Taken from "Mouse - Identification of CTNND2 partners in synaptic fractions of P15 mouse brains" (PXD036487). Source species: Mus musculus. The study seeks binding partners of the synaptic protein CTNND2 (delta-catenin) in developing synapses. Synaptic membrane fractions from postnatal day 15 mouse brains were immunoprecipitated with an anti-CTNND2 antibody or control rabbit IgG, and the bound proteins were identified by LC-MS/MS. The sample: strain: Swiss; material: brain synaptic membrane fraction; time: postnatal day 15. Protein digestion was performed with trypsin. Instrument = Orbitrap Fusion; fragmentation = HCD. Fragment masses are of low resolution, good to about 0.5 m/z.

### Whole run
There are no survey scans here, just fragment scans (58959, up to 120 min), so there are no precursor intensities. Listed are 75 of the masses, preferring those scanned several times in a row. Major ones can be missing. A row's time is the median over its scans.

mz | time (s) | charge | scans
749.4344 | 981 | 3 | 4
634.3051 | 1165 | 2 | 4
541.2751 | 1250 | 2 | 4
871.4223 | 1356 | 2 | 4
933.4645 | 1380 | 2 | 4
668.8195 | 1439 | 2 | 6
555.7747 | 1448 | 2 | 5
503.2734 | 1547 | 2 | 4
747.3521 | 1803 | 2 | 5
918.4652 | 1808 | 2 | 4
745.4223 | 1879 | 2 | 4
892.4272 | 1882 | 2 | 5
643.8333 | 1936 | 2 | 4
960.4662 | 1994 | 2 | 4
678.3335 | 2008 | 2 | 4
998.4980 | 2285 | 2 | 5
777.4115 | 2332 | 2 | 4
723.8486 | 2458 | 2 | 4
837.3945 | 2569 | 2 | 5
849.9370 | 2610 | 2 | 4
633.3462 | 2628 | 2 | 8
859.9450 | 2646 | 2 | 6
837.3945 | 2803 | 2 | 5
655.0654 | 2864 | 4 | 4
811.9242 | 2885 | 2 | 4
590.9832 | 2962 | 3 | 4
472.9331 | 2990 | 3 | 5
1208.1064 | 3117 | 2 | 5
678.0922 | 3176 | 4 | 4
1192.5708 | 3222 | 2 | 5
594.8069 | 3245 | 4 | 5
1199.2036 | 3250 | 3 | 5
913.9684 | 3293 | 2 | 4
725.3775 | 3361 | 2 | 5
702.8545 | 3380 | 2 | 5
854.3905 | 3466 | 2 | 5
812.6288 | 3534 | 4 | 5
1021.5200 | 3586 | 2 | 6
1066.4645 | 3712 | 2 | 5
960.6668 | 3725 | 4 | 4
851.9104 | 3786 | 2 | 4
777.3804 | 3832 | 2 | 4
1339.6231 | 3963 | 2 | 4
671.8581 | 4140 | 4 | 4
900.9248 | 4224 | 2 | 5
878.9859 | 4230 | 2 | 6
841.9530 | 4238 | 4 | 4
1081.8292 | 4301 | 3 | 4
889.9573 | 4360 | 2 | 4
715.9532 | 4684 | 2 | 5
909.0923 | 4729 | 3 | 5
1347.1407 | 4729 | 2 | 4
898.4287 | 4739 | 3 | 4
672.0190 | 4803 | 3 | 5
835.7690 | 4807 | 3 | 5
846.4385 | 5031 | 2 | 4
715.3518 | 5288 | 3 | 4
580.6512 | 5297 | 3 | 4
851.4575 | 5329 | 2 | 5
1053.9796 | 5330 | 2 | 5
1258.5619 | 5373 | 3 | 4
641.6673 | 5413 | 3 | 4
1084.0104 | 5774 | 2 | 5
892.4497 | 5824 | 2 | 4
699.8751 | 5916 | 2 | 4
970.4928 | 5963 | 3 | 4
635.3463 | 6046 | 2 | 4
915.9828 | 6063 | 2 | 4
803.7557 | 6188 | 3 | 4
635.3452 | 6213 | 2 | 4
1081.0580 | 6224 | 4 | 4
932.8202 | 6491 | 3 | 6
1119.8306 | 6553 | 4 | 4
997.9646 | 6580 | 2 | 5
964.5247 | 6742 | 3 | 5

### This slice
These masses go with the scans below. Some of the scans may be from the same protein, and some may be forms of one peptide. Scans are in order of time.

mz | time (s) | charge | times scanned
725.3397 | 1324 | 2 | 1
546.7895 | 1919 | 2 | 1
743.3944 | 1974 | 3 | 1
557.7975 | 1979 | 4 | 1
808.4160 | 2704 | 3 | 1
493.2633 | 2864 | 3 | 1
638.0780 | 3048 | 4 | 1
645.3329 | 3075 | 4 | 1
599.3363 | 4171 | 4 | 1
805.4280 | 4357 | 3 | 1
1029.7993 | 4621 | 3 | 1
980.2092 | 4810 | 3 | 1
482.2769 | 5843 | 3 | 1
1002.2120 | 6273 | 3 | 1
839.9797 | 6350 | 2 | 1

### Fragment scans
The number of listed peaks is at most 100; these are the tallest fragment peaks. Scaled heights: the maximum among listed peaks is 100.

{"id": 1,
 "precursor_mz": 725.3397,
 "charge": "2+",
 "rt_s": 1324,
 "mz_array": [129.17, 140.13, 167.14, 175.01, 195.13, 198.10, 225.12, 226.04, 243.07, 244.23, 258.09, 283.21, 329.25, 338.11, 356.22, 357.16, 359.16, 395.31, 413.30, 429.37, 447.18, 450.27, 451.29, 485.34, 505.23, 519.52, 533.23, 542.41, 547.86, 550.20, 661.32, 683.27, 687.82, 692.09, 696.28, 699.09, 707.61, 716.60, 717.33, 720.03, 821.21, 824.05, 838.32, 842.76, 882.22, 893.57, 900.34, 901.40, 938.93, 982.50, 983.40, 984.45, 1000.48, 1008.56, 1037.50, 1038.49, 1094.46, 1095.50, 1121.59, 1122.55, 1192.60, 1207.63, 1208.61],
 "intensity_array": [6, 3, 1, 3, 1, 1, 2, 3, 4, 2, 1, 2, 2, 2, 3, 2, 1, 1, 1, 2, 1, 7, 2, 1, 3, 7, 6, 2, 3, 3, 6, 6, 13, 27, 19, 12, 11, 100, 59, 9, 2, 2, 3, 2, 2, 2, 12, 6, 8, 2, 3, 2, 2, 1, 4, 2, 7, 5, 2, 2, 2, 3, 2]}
Annotation: y1 +R = 175.01, y4 +TSS = 450.27, y8 = 900.34, y9 +H = 1037.50, y10 +G = 1094.46, y10 2+ = 547.86, y11 +L = 1207.63, y12 2+ +N = 661.32, b2 +QN = 243.07, b3 +L = 356.22, b5 +GH = 550.20, b2-H2O = 225.12, b2-NH3 = 226.04, b5-NH3 = 533.23, b9-NH3 = 983.40, p-H2O 2+ = 716.60, y4 13C = 451.29, y8 13C = 901.40, y9 13C = 1038.49, y10 13C = 1095.50, y11 13C = 1208.61
Best match: QNLGHFTSDTSSR - 0.99

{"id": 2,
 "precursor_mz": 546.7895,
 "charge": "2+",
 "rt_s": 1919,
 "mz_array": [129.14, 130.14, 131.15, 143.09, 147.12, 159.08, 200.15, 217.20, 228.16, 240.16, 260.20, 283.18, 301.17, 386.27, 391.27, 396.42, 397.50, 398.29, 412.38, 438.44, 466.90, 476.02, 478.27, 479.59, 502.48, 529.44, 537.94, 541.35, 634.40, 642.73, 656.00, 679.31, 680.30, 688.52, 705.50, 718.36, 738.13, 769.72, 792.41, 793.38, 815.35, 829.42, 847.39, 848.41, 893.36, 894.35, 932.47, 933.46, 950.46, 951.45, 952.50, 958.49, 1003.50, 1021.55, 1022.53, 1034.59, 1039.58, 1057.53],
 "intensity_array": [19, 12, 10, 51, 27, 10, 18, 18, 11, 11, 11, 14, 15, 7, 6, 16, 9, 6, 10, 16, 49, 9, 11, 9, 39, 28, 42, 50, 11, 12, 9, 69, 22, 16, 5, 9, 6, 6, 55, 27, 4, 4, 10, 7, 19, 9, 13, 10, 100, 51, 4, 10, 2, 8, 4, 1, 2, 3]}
Annotation: y1 +K = 147.12, y2 +L = 260.20, y3 +M = 391.27, y4 +S = 478.27, y6 +NS = 679.31, y7 +L = 792.41, y8 +T = 893.36, y9 +G = 950.46, y9 2+ = 476.02, y10 +A = 1021.55, b2 +AA = 143.09, b3 +G = 200.15, b4 +T = 301.17, y1-H2O = 129.14, y9-H2O = 932.47, y9-H2O 2+ = 466.90, y10-H2O = 1003.50, y10-H2O 2+ = 502.48, b4-H2O = 283.18, b9-H2O = 815.35, a5 = 386.27, p-H2O 2+ = 537.94, y6 13C = 680.30, y7 13C = 793.38, y8 13C = 894.35, y9 13C = 951.45, y10 13C = 1022.53
Best match: AAGTLNSSMLK - 0.99

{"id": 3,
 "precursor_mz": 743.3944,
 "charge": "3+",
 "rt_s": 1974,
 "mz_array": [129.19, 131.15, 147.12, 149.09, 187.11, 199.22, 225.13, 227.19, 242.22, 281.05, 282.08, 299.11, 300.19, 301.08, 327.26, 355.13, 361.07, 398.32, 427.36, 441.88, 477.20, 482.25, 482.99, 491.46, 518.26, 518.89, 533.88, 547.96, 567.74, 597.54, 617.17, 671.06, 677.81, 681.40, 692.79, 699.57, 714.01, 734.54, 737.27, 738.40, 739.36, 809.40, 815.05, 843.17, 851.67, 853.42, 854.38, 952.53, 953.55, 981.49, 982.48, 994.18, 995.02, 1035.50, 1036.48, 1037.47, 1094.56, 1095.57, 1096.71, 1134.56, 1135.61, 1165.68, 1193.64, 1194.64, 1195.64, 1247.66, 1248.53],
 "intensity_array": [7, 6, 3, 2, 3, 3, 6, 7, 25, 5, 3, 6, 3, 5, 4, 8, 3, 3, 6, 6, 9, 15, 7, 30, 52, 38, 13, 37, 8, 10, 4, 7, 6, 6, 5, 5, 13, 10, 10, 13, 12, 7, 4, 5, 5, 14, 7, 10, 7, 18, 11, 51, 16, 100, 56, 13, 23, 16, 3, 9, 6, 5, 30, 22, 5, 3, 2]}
Annotation: y1 +K = 147.12, y6 = 681.40, y7 +Q = 809.40, y9 +PE = 1035.50, y9 2+ = 518.26, y10 +V = 1134.56, y10 2+ = 567.74, y11 +L = 1247.66, y19 2+ = 994.18, b2 +LQ = 242.22, b7 = 738.40, b8 2+ +G = 398.32, b9 2+ +S = 441.88, b10 +V = 981.49, b10 2+ = 491.46, b11 +L = 1094.56, b11 2+ = 547.96, b12 +V = 1193.64, b12 2+ = 597.54, b2-NH3 = 225.13, b10-H2O 2+ = 482.25, b10 13C = 982.48, y9 13C = 1036.48, b11 13C = 1095.57, y10 13C = 1135.61, b12 13C = 1194.64, y11 13C = 1248.53
Best match: LQPDRGAGSVLVPEQGGYKEK - 0.99

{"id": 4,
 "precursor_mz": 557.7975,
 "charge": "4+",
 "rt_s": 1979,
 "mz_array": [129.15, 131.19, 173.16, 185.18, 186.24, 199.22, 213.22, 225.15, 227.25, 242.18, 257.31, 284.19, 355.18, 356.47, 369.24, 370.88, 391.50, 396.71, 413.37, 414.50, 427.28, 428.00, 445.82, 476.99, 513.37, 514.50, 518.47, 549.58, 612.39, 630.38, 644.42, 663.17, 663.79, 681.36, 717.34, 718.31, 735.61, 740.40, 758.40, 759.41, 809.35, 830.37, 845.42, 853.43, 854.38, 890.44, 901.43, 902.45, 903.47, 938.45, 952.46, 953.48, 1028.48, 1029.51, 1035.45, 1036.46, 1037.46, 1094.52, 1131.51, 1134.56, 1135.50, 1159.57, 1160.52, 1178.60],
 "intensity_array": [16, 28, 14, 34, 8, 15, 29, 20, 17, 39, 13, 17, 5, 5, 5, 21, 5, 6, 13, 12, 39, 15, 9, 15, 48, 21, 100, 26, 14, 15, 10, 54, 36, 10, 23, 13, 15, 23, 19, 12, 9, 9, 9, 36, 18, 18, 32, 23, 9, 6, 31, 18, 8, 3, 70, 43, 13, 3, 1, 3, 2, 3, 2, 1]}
Same neutral mass as scan 3, at another charge and at about the same time. Recurring here: scan 3's b2, b11, y6, y7, y9, y9 2+ and y10.
Annotation: y4 2+ = 284.19, y6 +GG = 681.36, y7 +Q = 809.35, y8 +E = 938.45, y9 +P = 1035.45, y9 2+ = 518.47, y10 +V = 1134.56, y13 2+ +SVL = 717.34, y19 3+ = 663.17, b2 +LQ = 242.18, b11 = 1094.52, y1-H2O = 129.15, b2-NH3 = 225.15, y9 13C = 1036.46, y10 13C = 1135.50
Best match: LQPDRGAGSVLVPEQGGYKEK - 0.99

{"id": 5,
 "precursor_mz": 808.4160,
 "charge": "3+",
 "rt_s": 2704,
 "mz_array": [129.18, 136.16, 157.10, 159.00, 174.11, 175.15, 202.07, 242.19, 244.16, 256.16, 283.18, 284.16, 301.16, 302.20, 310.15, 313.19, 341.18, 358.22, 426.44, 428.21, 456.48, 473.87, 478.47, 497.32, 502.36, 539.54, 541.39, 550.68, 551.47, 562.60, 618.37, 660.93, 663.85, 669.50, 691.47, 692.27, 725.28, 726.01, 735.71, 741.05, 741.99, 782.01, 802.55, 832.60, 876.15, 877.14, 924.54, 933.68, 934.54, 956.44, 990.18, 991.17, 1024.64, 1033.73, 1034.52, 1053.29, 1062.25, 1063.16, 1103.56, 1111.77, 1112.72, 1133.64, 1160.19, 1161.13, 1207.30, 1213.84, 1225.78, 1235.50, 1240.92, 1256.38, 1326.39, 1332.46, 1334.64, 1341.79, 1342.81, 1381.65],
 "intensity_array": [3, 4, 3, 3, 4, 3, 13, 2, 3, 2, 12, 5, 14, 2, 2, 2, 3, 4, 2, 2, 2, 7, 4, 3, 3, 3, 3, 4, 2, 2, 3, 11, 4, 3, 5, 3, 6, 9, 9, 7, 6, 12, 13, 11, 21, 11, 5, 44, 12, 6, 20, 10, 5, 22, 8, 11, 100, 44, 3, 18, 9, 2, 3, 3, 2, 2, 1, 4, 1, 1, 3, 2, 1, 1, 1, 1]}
Annotation: y12 2+ = 660.93, y13 2+ +E = 725.28, y14 2+ +I = 782.01, y15 2+ +T = 832.60, y16 2+ +S = 876.15, y17 2+ +D = 933.68, y18 2+ +L = 990.18, y19 2+ +S = 1033.73, y20 2+ +G = 1062.25, y21 2+ +V = 1111.77, b2 +NS = 202.07, b3 +V = 301.16, b4 +G = 358.22, b11 = 1103.56, y1-H2O = 157.10, y20-H2O 2+ = 1053.29, b3-H2O = 283.18, b4-NH3 = 341.18, b5-NH3 = 428.21, b10-H2O = 956.44, a2 = 174.11, y21-H2O 3+ or y21-NH3 3+ = 735.71, p-H2O 3+ = 802.55
Best match: NSVGSLDSTIEGSVISSPRPHQR - 0.99

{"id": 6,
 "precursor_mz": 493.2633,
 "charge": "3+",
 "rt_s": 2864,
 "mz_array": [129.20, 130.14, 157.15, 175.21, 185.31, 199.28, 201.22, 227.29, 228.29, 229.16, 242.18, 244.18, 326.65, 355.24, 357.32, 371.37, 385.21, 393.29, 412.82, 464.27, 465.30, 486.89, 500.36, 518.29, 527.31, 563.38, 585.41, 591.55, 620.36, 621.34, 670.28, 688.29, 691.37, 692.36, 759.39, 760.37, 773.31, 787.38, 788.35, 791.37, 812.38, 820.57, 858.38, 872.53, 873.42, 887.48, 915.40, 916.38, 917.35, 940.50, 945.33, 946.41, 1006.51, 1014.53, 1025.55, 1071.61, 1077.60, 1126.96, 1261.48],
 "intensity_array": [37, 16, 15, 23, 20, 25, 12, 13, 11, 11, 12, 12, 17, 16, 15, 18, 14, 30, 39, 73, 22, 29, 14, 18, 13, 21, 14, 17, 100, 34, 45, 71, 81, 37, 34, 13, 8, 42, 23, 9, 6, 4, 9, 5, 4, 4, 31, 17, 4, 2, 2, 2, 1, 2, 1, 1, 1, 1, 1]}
Annotation: y1 +R = 175.21, y3 +FA = 393.29, y4 +A = 464.27, y5 +V = 563.38, y6 +G = 620.36, y7 +A = 691.37, b3 +RLD = 385.21, b4 +D = 500.36, b6 +ST = 688.29, b7 +V = 787.38, b8 +A = 858.38, b9 +G = 915.40, b10 +V = 1014.53, y1-H2O = 157.15, b6-H2O = 670.28, a1 = 129.20, a2 = 242.18, a3 = 357.32, a9 = 887.48, y4 13C = 465.30, y6 13C = 621.34, y7 13C = 692.36, b7 13C = 788.35, b9 13C = 916.38
Best match: RLDDSTVAGVAFAR - 0.99

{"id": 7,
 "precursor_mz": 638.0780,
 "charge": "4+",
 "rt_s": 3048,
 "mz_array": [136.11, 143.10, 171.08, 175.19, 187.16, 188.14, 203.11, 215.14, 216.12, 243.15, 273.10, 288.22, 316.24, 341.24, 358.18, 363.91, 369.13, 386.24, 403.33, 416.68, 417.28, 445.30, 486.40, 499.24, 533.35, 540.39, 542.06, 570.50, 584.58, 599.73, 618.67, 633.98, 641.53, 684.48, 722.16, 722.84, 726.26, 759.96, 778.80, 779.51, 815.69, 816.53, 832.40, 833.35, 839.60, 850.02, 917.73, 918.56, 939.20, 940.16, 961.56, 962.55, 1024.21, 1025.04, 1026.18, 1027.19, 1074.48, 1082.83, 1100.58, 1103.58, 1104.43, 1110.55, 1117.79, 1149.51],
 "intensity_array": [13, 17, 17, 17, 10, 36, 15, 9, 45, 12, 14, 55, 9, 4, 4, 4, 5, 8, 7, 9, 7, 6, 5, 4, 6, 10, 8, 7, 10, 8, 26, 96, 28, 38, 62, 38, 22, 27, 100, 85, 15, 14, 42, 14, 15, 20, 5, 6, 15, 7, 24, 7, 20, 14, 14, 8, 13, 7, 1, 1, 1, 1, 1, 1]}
Annotation: y1 +R = 175.19, y2 +I = 288.22, y3 +D = 403.33, y4 +H = 540.39, y6 2+ +SV = 363.91, y7 +L = 839.60, y16 2+ = 961.56, y16 3+ = 641.53, y17 3+ +E = 684.48, y18 2+ +L = 1082.83, y18 3+ = 722.16, y19 3+ +L = 759.96, y20 3+ +G = 778.80, b2 +NT = 216.12, b3 +G = 273.10, b5 +LL = 499.24, b4-NH3 = 369.13, a2 = 188.14, y6 or b13 2+ = 726.26, p-H2O 4+ = 633.98
Best match: NTGLLESQLSRHDQMLSVHDIR - 0.99

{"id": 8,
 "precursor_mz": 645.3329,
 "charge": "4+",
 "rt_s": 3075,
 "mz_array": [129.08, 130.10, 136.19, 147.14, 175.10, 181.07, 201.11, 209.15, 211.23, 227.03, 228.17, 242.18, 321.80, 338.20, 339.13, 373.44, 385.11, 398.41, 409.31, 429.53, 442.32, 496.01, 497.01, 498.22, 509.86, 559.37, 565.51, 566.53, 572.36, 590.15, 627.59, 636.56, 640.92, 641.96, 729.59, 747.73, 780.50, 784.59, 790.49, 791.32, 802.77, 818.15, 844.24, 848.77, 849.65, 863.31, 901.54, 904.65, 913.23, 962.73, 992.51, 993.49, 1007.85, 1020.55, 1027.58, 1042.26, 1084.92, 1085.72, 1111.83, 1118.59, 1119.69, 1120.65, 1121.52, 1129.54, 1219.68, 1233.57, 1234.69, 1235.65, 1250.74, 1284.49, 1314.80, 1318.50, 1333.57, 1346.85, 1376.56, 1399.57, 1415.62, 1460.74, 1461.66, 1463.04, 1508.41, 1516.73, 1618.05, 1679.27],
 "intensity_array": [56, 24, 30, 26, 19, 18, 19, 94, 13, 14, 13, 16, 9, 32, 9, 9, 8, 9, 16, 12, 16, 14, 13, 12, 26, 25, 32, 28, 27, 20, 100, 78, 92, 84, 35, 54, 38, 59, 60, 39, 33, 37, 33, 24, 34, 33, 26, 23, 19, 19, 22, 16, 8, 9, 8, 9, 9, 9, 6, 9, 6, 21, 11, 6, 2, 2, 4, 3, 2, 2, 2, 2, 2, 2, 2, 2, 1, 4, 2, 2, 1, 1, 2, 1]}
Annotation: y1 +K = 147.14, y5 = 590.15, y7 +WS = 863.31, y8 +E = 992.51, y10 +LK = 1233.57, y11 +L = 1346.85, y12 +N = 1460.74, y13 2+ +V = 780.50, y15 2+ +QH = 913.23, y16 2+ +V = 962.73, y19 2+ +SSA = 1084.92, y20 3+ +A = 747.73, y21 3+ +E = 790.49, b2 +AH = 209.15, b3 +E = 338.20, b4 +A = 409.31, b10 2+ = 509.86, b11 2+ +V = 559.37, b11 3+ = 373.44, b14 2+ +NLL = 729.59, y1-H2O = 129.08, y20-H2O 2+ = 1111.83, a2 = 181.07, y5-H2O or b16 3+ = 572.36, b15-H2O 2+ or y21-H2O 3+ = 784.59, y14 2+ or b16-H2O 2+ = 848.77, y9 or y20 2+ = 1120.65, p-H2O 4+ = 640.92, y8 13C = 993.49, y12 13C = 1461.66
Best match: AHEASSAVQHVNLLKEWSNSLEK as its M+1 isotope - 0.99

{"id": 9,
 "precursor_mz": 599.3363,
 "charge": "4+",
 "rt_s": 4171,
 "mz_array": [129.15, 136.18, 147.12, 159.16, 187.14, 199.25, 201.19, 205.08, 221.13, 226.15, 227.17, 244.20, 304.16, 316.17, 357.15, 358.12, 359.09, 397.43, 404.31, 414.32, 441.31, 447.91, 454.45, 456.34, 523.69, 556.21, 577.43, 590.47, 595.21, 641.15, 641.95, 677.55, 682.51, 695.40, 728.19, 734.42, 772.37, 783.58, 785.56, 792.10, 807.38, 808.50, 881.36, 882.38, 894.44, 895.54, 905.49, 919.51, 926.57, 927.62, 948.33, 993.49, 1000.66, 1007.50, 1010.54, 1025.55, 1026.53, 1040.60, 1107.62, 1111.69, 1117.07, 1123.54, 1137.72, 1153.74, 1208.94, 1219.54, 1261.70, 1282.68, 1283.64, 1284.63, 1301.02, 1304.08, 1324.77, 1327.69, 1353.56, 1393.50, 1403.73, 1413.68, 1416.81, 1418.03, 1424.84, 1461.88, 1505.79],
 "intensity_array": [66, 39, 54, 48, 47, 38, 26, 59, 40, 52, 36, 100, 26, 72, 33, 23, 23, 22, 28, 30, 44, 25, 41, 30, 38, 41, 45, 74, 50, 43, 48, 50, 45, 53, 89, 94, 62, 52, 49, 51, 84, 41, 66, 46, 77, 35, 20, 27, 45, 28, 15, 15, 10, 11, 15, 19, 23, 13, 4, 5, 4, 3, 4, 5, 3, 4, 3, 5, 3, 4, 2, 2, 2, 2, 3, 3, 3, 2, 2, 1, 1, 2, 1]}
Annotation: y1 +K = 147.12, y3 +PL = 357.15, y5 +KA = 556.21, y9 = 926.57, y11 +NI = 1153.74, y11 2+ = 577.43, y12 +E = 1282.68, y12 2+ = 641.95, y13 +A = 1353.56, y13 2+ = 677.55, y14 2+ +T = 728.19, y15 2+ +Q = 792.10, y20 2+ = 1040.60, b2 +AD = 187.14, b4 +KV = 414.32, y1-H2O = 129.15, b20-H2O 2+ = 1010.54, a2 = 159.16, p-H2O 4+ = 595.21, y9 13C = 927.62, y12 13C = 1283.64
Best match: ADKVPSLTQTAENIGAELKAPLK - 0.95

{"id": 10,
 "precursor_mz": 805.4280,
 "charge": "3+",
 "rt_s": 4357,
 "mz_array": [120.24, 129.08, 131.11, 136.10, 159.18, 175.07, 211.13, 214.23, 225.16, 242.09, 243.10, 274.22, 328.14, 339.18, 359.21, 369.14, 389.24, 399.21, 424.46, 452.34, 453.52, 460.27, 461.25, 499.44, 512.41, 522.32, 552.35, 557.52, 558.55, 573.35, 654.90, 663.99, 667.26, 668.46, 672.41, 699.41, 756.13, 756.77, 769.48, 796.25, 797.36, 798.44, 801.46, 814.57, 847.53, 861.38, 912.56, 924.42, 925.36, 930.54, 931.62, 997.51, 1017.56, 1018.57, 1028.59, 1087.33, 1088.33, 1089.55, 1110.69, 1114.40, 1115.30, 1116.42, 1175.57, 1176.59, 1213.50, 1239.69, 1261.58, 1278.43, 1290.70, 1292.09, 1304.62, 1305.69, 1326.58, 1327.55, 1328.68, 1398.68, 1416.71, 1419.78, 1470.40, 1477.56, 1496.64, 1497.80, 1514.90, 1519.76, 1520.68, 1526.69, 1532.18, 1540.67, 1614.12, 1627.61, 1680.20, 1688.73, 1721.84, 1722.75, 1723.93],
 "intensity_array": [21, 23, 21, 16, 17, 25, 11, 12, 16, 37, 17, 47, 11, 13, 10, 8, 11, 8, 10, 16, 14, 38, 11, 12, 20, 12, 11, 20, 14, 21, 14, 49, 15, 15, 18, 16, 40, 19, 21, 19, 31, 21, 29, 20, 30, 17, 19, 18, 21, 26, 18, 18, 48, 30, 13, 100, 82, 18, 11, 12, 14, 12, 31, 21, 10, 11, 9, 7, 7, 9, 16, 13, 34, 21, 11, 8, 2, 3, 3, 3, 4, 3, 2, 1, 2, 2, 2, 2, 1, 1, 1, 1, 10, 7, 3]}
Annotation: y1 +R = 175.07, y2 +V = 274.22, y3 +W = 460.27, y4 +I = 573.35, y5 +V = 672.41, y6 +E = 801.46, y7 +E = 930.54, y8 +S = 1017.56, y10 +SA = 1175.57, y11 +E = 1304.62, b2 2+ +KQ = 129.08, b3 +A = 328.14, b4 +A = 399.21, b5 +L = 512.41, b8 +SGI = 769.48, b11 +NGG = 997.51, b11 2+ = 499.44, b12 +L = 1110.69, b13 +E = 1239.69, b14 +S = 1326.58, b14 2+ = 663.99, b15 2+ +A = 699.41, y15-H2O 2+ = 814.57, b14-H2O 2+ = 654.90, Imm-W = 159.18, y3 13C = 461.25, y7 13C = 931.62, y8 13C = 1018.57, y10 13C = 1176.59, y11 13C = 1305.69, b14 13C = 1327.55
Best match: KQAALSGINGGLESASEEVIWVR - 0.99

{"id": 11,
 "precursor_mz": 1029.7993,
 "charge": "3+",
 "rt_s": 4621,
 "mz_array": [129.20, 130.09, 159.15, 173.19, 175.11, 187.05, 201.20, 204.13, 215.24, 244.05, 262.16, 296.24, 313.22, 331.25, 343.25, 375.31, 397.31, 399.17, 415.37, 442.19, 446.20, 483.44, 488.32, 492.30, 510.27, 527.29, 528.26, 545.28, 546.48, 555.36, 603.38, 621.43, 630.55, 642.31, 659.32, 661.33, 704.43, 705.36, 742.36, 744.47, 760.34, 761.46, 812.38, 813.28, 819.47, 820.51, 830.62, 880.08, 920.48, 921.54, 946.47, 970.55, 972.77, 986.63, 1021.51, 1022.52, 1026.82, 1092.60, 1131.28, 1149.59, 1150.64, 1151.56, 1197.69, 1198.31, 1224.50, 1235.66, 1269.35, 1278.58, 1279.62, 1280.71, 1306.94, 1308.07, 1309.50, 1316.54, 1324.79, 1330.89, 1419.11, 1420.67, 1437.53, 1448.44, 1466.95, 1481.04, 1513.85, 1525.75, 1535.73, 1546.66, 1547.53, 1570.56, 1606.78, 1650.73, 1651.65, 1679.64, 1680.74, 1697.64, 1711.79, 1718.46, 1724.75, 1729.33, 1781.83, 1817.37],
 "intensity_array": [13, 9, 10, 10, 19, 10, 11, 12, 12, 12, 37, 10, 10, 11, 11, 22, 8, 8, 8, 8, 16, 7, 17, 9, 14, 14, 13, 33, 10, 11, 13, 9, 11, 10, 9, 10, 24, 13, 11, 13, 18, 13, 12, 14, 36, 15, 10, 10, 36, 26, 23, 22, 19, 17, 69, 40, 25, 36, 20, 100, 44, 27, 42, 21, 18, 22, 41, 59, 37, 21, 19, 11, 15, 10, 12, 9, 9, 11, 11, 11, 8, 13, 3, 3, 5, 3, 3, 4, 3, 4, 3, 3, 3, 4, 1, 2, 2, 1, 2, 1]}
Annotation: y1 +R = 175.11, y2 +S = 262.16, y3 +L = 375.31, y4 +L = 488.32, y5 +D = 603.38, y6 +T = 704.43, y7 +D = 819.47, y8 +T = 920.48, y9 +T = 1021.51, y10 +A = 1092.60, y11 +G = 1149.59, y12 +E = 1278.58, y16 = 1650.73, b3 +TTQ = 331.25, b4 +D = 446.20, b5 +V = 545.28, b6 +N = 659.32, b7 +T = 760.34, b9 +GE = 946.47, b14 = 1437.53, b3-H2O = 313.22, b5-H2O = 527.29, b6-NH3 = 642.31, b7-H2O = 742.36, b14-NH3 = 1420.67, b17-NH3 = 1679.64, b5 13C = 546.48, y6 13C = 705.36, y8 13C = 921.54, y9 13C = 1022.52, y11 13C = 1150.64, y12 13C = 1279.62, y16 13C = 1651.65, b17-NH3 13C = 1680.74
Best match: TTQDVNTGEGSEFADSGIEGATTDTDLLSR - 0.99

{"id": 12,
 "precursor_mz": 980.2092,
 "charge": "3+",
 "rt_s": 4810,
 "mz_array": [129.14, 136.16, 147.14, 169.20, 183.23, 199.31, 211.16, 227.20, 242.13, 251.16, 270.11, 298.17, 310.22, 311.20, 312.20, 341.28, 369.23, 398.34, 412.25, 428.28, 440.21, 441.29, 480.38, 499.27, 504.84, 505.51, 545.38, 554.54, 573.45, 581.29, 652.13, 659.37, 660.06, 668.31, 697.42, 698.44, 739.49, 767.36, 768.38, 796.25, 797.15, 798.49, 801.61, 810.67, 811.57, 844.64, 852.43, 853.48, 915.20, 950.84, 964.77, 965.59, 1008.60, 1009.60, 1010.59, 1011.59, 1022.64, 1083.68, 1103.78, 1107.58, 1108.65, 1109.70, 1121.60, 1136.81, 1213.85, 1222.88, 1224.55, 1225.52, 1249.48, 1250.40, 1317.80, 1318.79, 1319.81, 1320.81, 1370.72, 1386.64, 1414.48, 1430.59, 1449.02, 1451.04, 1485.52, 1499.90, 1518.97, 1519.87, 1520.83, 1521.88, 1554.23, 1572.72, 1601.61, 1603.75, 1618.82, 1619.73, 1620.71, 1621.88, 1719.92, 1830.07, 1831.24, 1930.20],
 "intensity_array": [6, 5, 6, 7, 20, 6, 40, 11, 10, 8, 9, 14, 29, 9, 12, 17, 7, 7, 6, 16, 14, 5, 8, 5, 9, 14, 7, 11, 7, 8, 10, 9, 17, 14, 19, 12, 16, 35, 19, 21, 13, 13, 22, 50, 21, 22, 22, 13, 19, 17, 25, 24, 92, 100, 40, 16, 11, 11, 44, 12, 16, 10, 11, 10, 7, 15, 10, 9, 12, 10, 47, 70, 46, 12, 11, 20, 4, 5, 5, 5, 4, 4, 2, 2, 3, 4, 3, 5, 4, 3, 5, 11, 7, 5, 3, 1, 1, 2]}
Annotation: none made
Best match: no confident match

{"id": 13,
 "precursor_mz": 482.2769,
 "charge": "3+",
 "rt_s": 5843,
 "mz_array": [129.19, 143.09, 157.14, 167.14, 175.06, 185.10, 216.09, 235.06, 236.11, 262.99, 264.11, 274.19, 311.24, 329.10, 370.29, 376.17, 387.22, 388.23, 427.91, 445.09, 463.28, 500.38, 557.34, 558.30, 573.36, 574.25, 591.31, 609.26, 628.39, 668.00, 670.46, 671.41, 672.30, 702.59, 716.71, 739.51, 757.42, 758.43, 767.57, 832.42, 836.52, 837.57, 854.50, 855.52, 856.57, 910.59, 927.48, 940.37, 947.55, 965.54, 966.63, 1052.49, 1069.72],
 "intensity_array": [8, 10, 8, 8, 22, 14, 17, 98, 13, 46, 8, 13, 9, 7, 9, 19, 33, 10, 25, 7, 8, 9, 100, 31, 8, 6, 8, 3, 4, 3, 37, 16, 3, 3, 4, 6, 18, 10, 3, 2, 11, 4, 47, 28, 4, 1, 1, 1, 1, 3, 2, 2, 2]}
Annotation: y1 +R = 175.06, y2 +V = 274.19, y3 +L = 387.22, y4 +L = 500.38, y5 +G = 557.34, y6 +L = 670.46, y7 +S = 757.42, y8 +P = 854.50, y8 2+ = 427.91, y10 +SQ = 1069.72, b2 +DF = 262.99, b3 +L = 376.17, b4 +S = 463.28, b5 +Q = 591.31, y1-H2O = 157.14, y7-H2O = 739.51, y8-H2O = 836.52, y9-NH3 = 965.54, y10-NH3 = 1052.49, a2 = 235.06, y7-H2O 2+ or y3-NH3 = 370.29, y5 13C = 558.30, y6 13C = 671.41, y7 13C = 758.43, y8-H2O 13C = 837.57, y8 13C = 855.52, y9-NH3 13C = 966.63
Best match: DFLSQPSLGLLVR - 0.99

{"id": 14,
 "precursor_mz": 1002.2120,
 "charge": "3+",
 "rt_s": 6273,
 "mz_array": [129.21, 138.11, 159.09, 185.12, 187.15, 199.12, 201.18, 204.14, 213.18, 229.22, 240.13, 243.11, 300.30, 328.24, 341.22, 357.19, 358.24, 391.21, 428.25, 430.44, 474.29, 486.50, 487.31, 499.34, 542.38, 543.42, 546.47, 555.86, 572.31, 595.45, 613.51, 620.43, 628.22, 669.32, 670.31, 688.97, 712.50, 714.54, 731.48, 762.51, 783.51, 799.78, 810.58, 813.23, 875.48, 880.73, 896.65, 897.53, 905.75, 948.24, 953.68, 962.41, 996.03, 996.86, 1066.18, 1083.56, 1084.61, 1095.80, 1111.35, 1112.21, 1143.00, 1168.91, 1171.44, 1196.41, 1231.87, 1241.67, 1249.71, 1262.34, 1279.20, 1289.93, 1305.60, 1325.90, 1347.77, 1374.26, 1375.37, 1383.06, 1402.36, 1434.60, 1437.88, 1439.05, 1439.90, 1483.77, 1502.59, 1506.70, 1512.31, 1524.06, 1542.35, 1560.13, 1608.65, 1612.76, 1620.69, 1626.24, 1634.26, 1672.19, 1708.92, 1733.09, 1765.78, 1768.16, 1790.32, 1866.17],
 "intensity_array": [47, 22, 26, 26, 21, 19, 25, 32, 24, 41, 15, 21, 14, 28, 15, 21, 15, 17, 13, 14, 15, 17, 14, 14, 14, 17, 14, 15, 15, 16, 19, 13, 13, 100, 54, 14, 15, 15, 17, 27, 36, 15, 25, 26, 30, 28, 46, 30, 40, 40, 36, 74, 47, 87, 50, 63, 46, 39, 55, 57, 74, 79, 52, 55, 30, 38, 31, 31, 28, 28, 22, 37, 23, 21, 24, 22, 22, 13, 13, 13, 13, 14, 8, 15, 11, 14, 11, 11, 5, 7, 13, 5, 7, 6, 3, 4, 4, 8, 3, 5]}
Annotation: y2 +GK = 204.14, y6 = 572.31, y7 +P = 669.32, y8 +N = 783.51, y9 +L = 896.65, y15 2+ = 810.58, y16 +L = 1733.09, y20 2+ = 1066.18, y23 2+ +LSM = 1231.87, y26 2+ +VAD = 1374.26, b3 +KEV = 357.19, b4 +A = 428.25, b5 +D = 543.42, b17 2+ = 905.75, b18 2+ +I = 962.41, b20 2+ +WL = 1111.35, b21 2+ +N = 1168.91, y1-H2O = 129.21, y2-NH3 = 187.15, y3-NH3 = 300.30, b2-H2O = 240.13, Imm-W = 159.09, y7 13C = 670.31, y9 13C = 897.53
Best match: KEVADLSMGDLLLHTSVIWLNPPASLGK - 0.99

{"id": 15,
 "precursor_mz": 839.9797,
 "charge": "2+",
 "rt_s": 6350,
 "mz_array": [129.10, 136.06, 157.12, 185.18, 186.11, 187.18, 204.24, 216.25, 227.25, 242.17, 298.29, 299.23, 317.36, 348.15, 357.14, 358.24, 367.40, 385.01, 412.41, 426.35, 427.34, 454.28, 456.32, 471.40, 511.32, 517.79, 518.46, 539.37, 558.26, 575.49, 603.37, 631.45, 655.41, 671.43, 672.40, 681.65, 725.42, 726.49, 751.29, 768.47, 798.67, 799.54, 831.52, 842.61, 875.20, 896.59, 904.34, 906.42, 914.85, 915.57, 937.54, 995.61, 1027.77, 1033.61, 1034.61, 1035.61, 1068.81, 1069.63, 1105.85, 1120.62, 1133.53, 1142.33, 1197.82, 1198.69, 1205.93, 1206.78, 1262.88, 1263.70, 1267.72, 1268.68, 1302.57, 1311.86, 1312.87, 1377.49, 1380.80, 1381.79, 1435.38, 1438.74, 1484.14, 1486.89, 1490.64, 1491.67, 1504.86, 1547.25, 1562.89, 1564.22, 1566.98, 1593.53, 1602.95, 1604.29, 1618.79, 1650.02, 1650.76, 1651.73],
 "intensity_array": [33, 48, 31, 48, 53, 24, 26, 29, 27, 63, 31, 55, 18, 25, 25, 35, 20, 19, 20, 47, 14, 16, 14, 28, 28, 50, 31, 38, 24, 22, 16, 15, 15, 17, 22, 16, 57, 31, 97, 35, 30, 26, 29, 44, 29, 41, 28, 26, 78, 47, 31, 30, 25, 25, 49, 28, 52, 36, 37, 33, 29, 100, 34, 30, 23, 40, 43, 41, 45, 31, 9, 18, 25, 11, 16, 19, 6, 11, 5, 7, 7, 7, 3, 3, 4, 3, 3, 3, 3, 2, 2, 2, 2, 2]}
Annotation: none made
Best match: unassigned

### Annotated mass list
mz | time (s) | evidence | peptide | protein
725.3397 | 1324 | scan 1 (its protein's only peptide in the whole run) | QNLGHFTSDTSSR | Tmeff1 (rests on one peptide)
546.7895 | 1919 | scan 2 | AAGTLNSSMLK | Tiam1
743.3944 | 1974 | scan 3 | LQPDRGAGSVLVPEQGGYKEK | Traf3
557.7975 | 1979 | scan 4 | LQPDRGAGSVLVPEQGGYKEK | Traf3
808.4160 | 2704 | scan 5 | NSVGSLDSTIEGSVISSPRPHQR | Iqsec2
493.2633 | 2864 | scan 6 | RLDDSTVAGVAFAR | Arfgef3
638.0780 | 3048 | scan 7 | NTGLLESQLSRHDQMLSVHDIR | Traf3
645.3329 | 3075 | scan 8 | AHEASSAVQHVNLLKEWSNSLEK as its M+1 isotope | Traf3
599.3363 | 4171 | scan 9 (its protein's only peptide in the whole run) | ADKVPSLTQTAENIGAELKAPLK | Slc30a9 (rests on one peptide)
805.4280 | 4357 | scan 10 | KQAALSGINGGLESASEEVIWVR | Tiam1
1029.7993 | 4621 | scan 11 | TTQDVNTGEGSEFADSGIEGATTDTDLLSR | Tiam1
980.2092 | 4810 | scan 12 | not assigned | -
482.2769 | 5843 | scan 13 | DFLSQPSLGLLVR | Tiam1
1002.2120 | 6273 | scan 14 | KEVADLSMGDLLLHTSVIWLNPPASLGK | Tiam1
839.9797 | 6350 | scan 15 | not assigned | -

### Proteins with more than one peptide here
- Scans 2, 10, 11, 13 and 14: 5 peptides of Rho guanine nucleotide exchange factor TIAM1 (Tiam1, Q60610). These scans cover residues 319-348, 902-925, 1257-1284 and 1555-1577 of its 1591 residues.
- Scans 3, 4, 7 and 8: 3 peptides of TNF receptor-associated factor 3 (Traf3, Q60803). These scans cover residues 21-41, 249-271 and 376-397 of its 567 residues.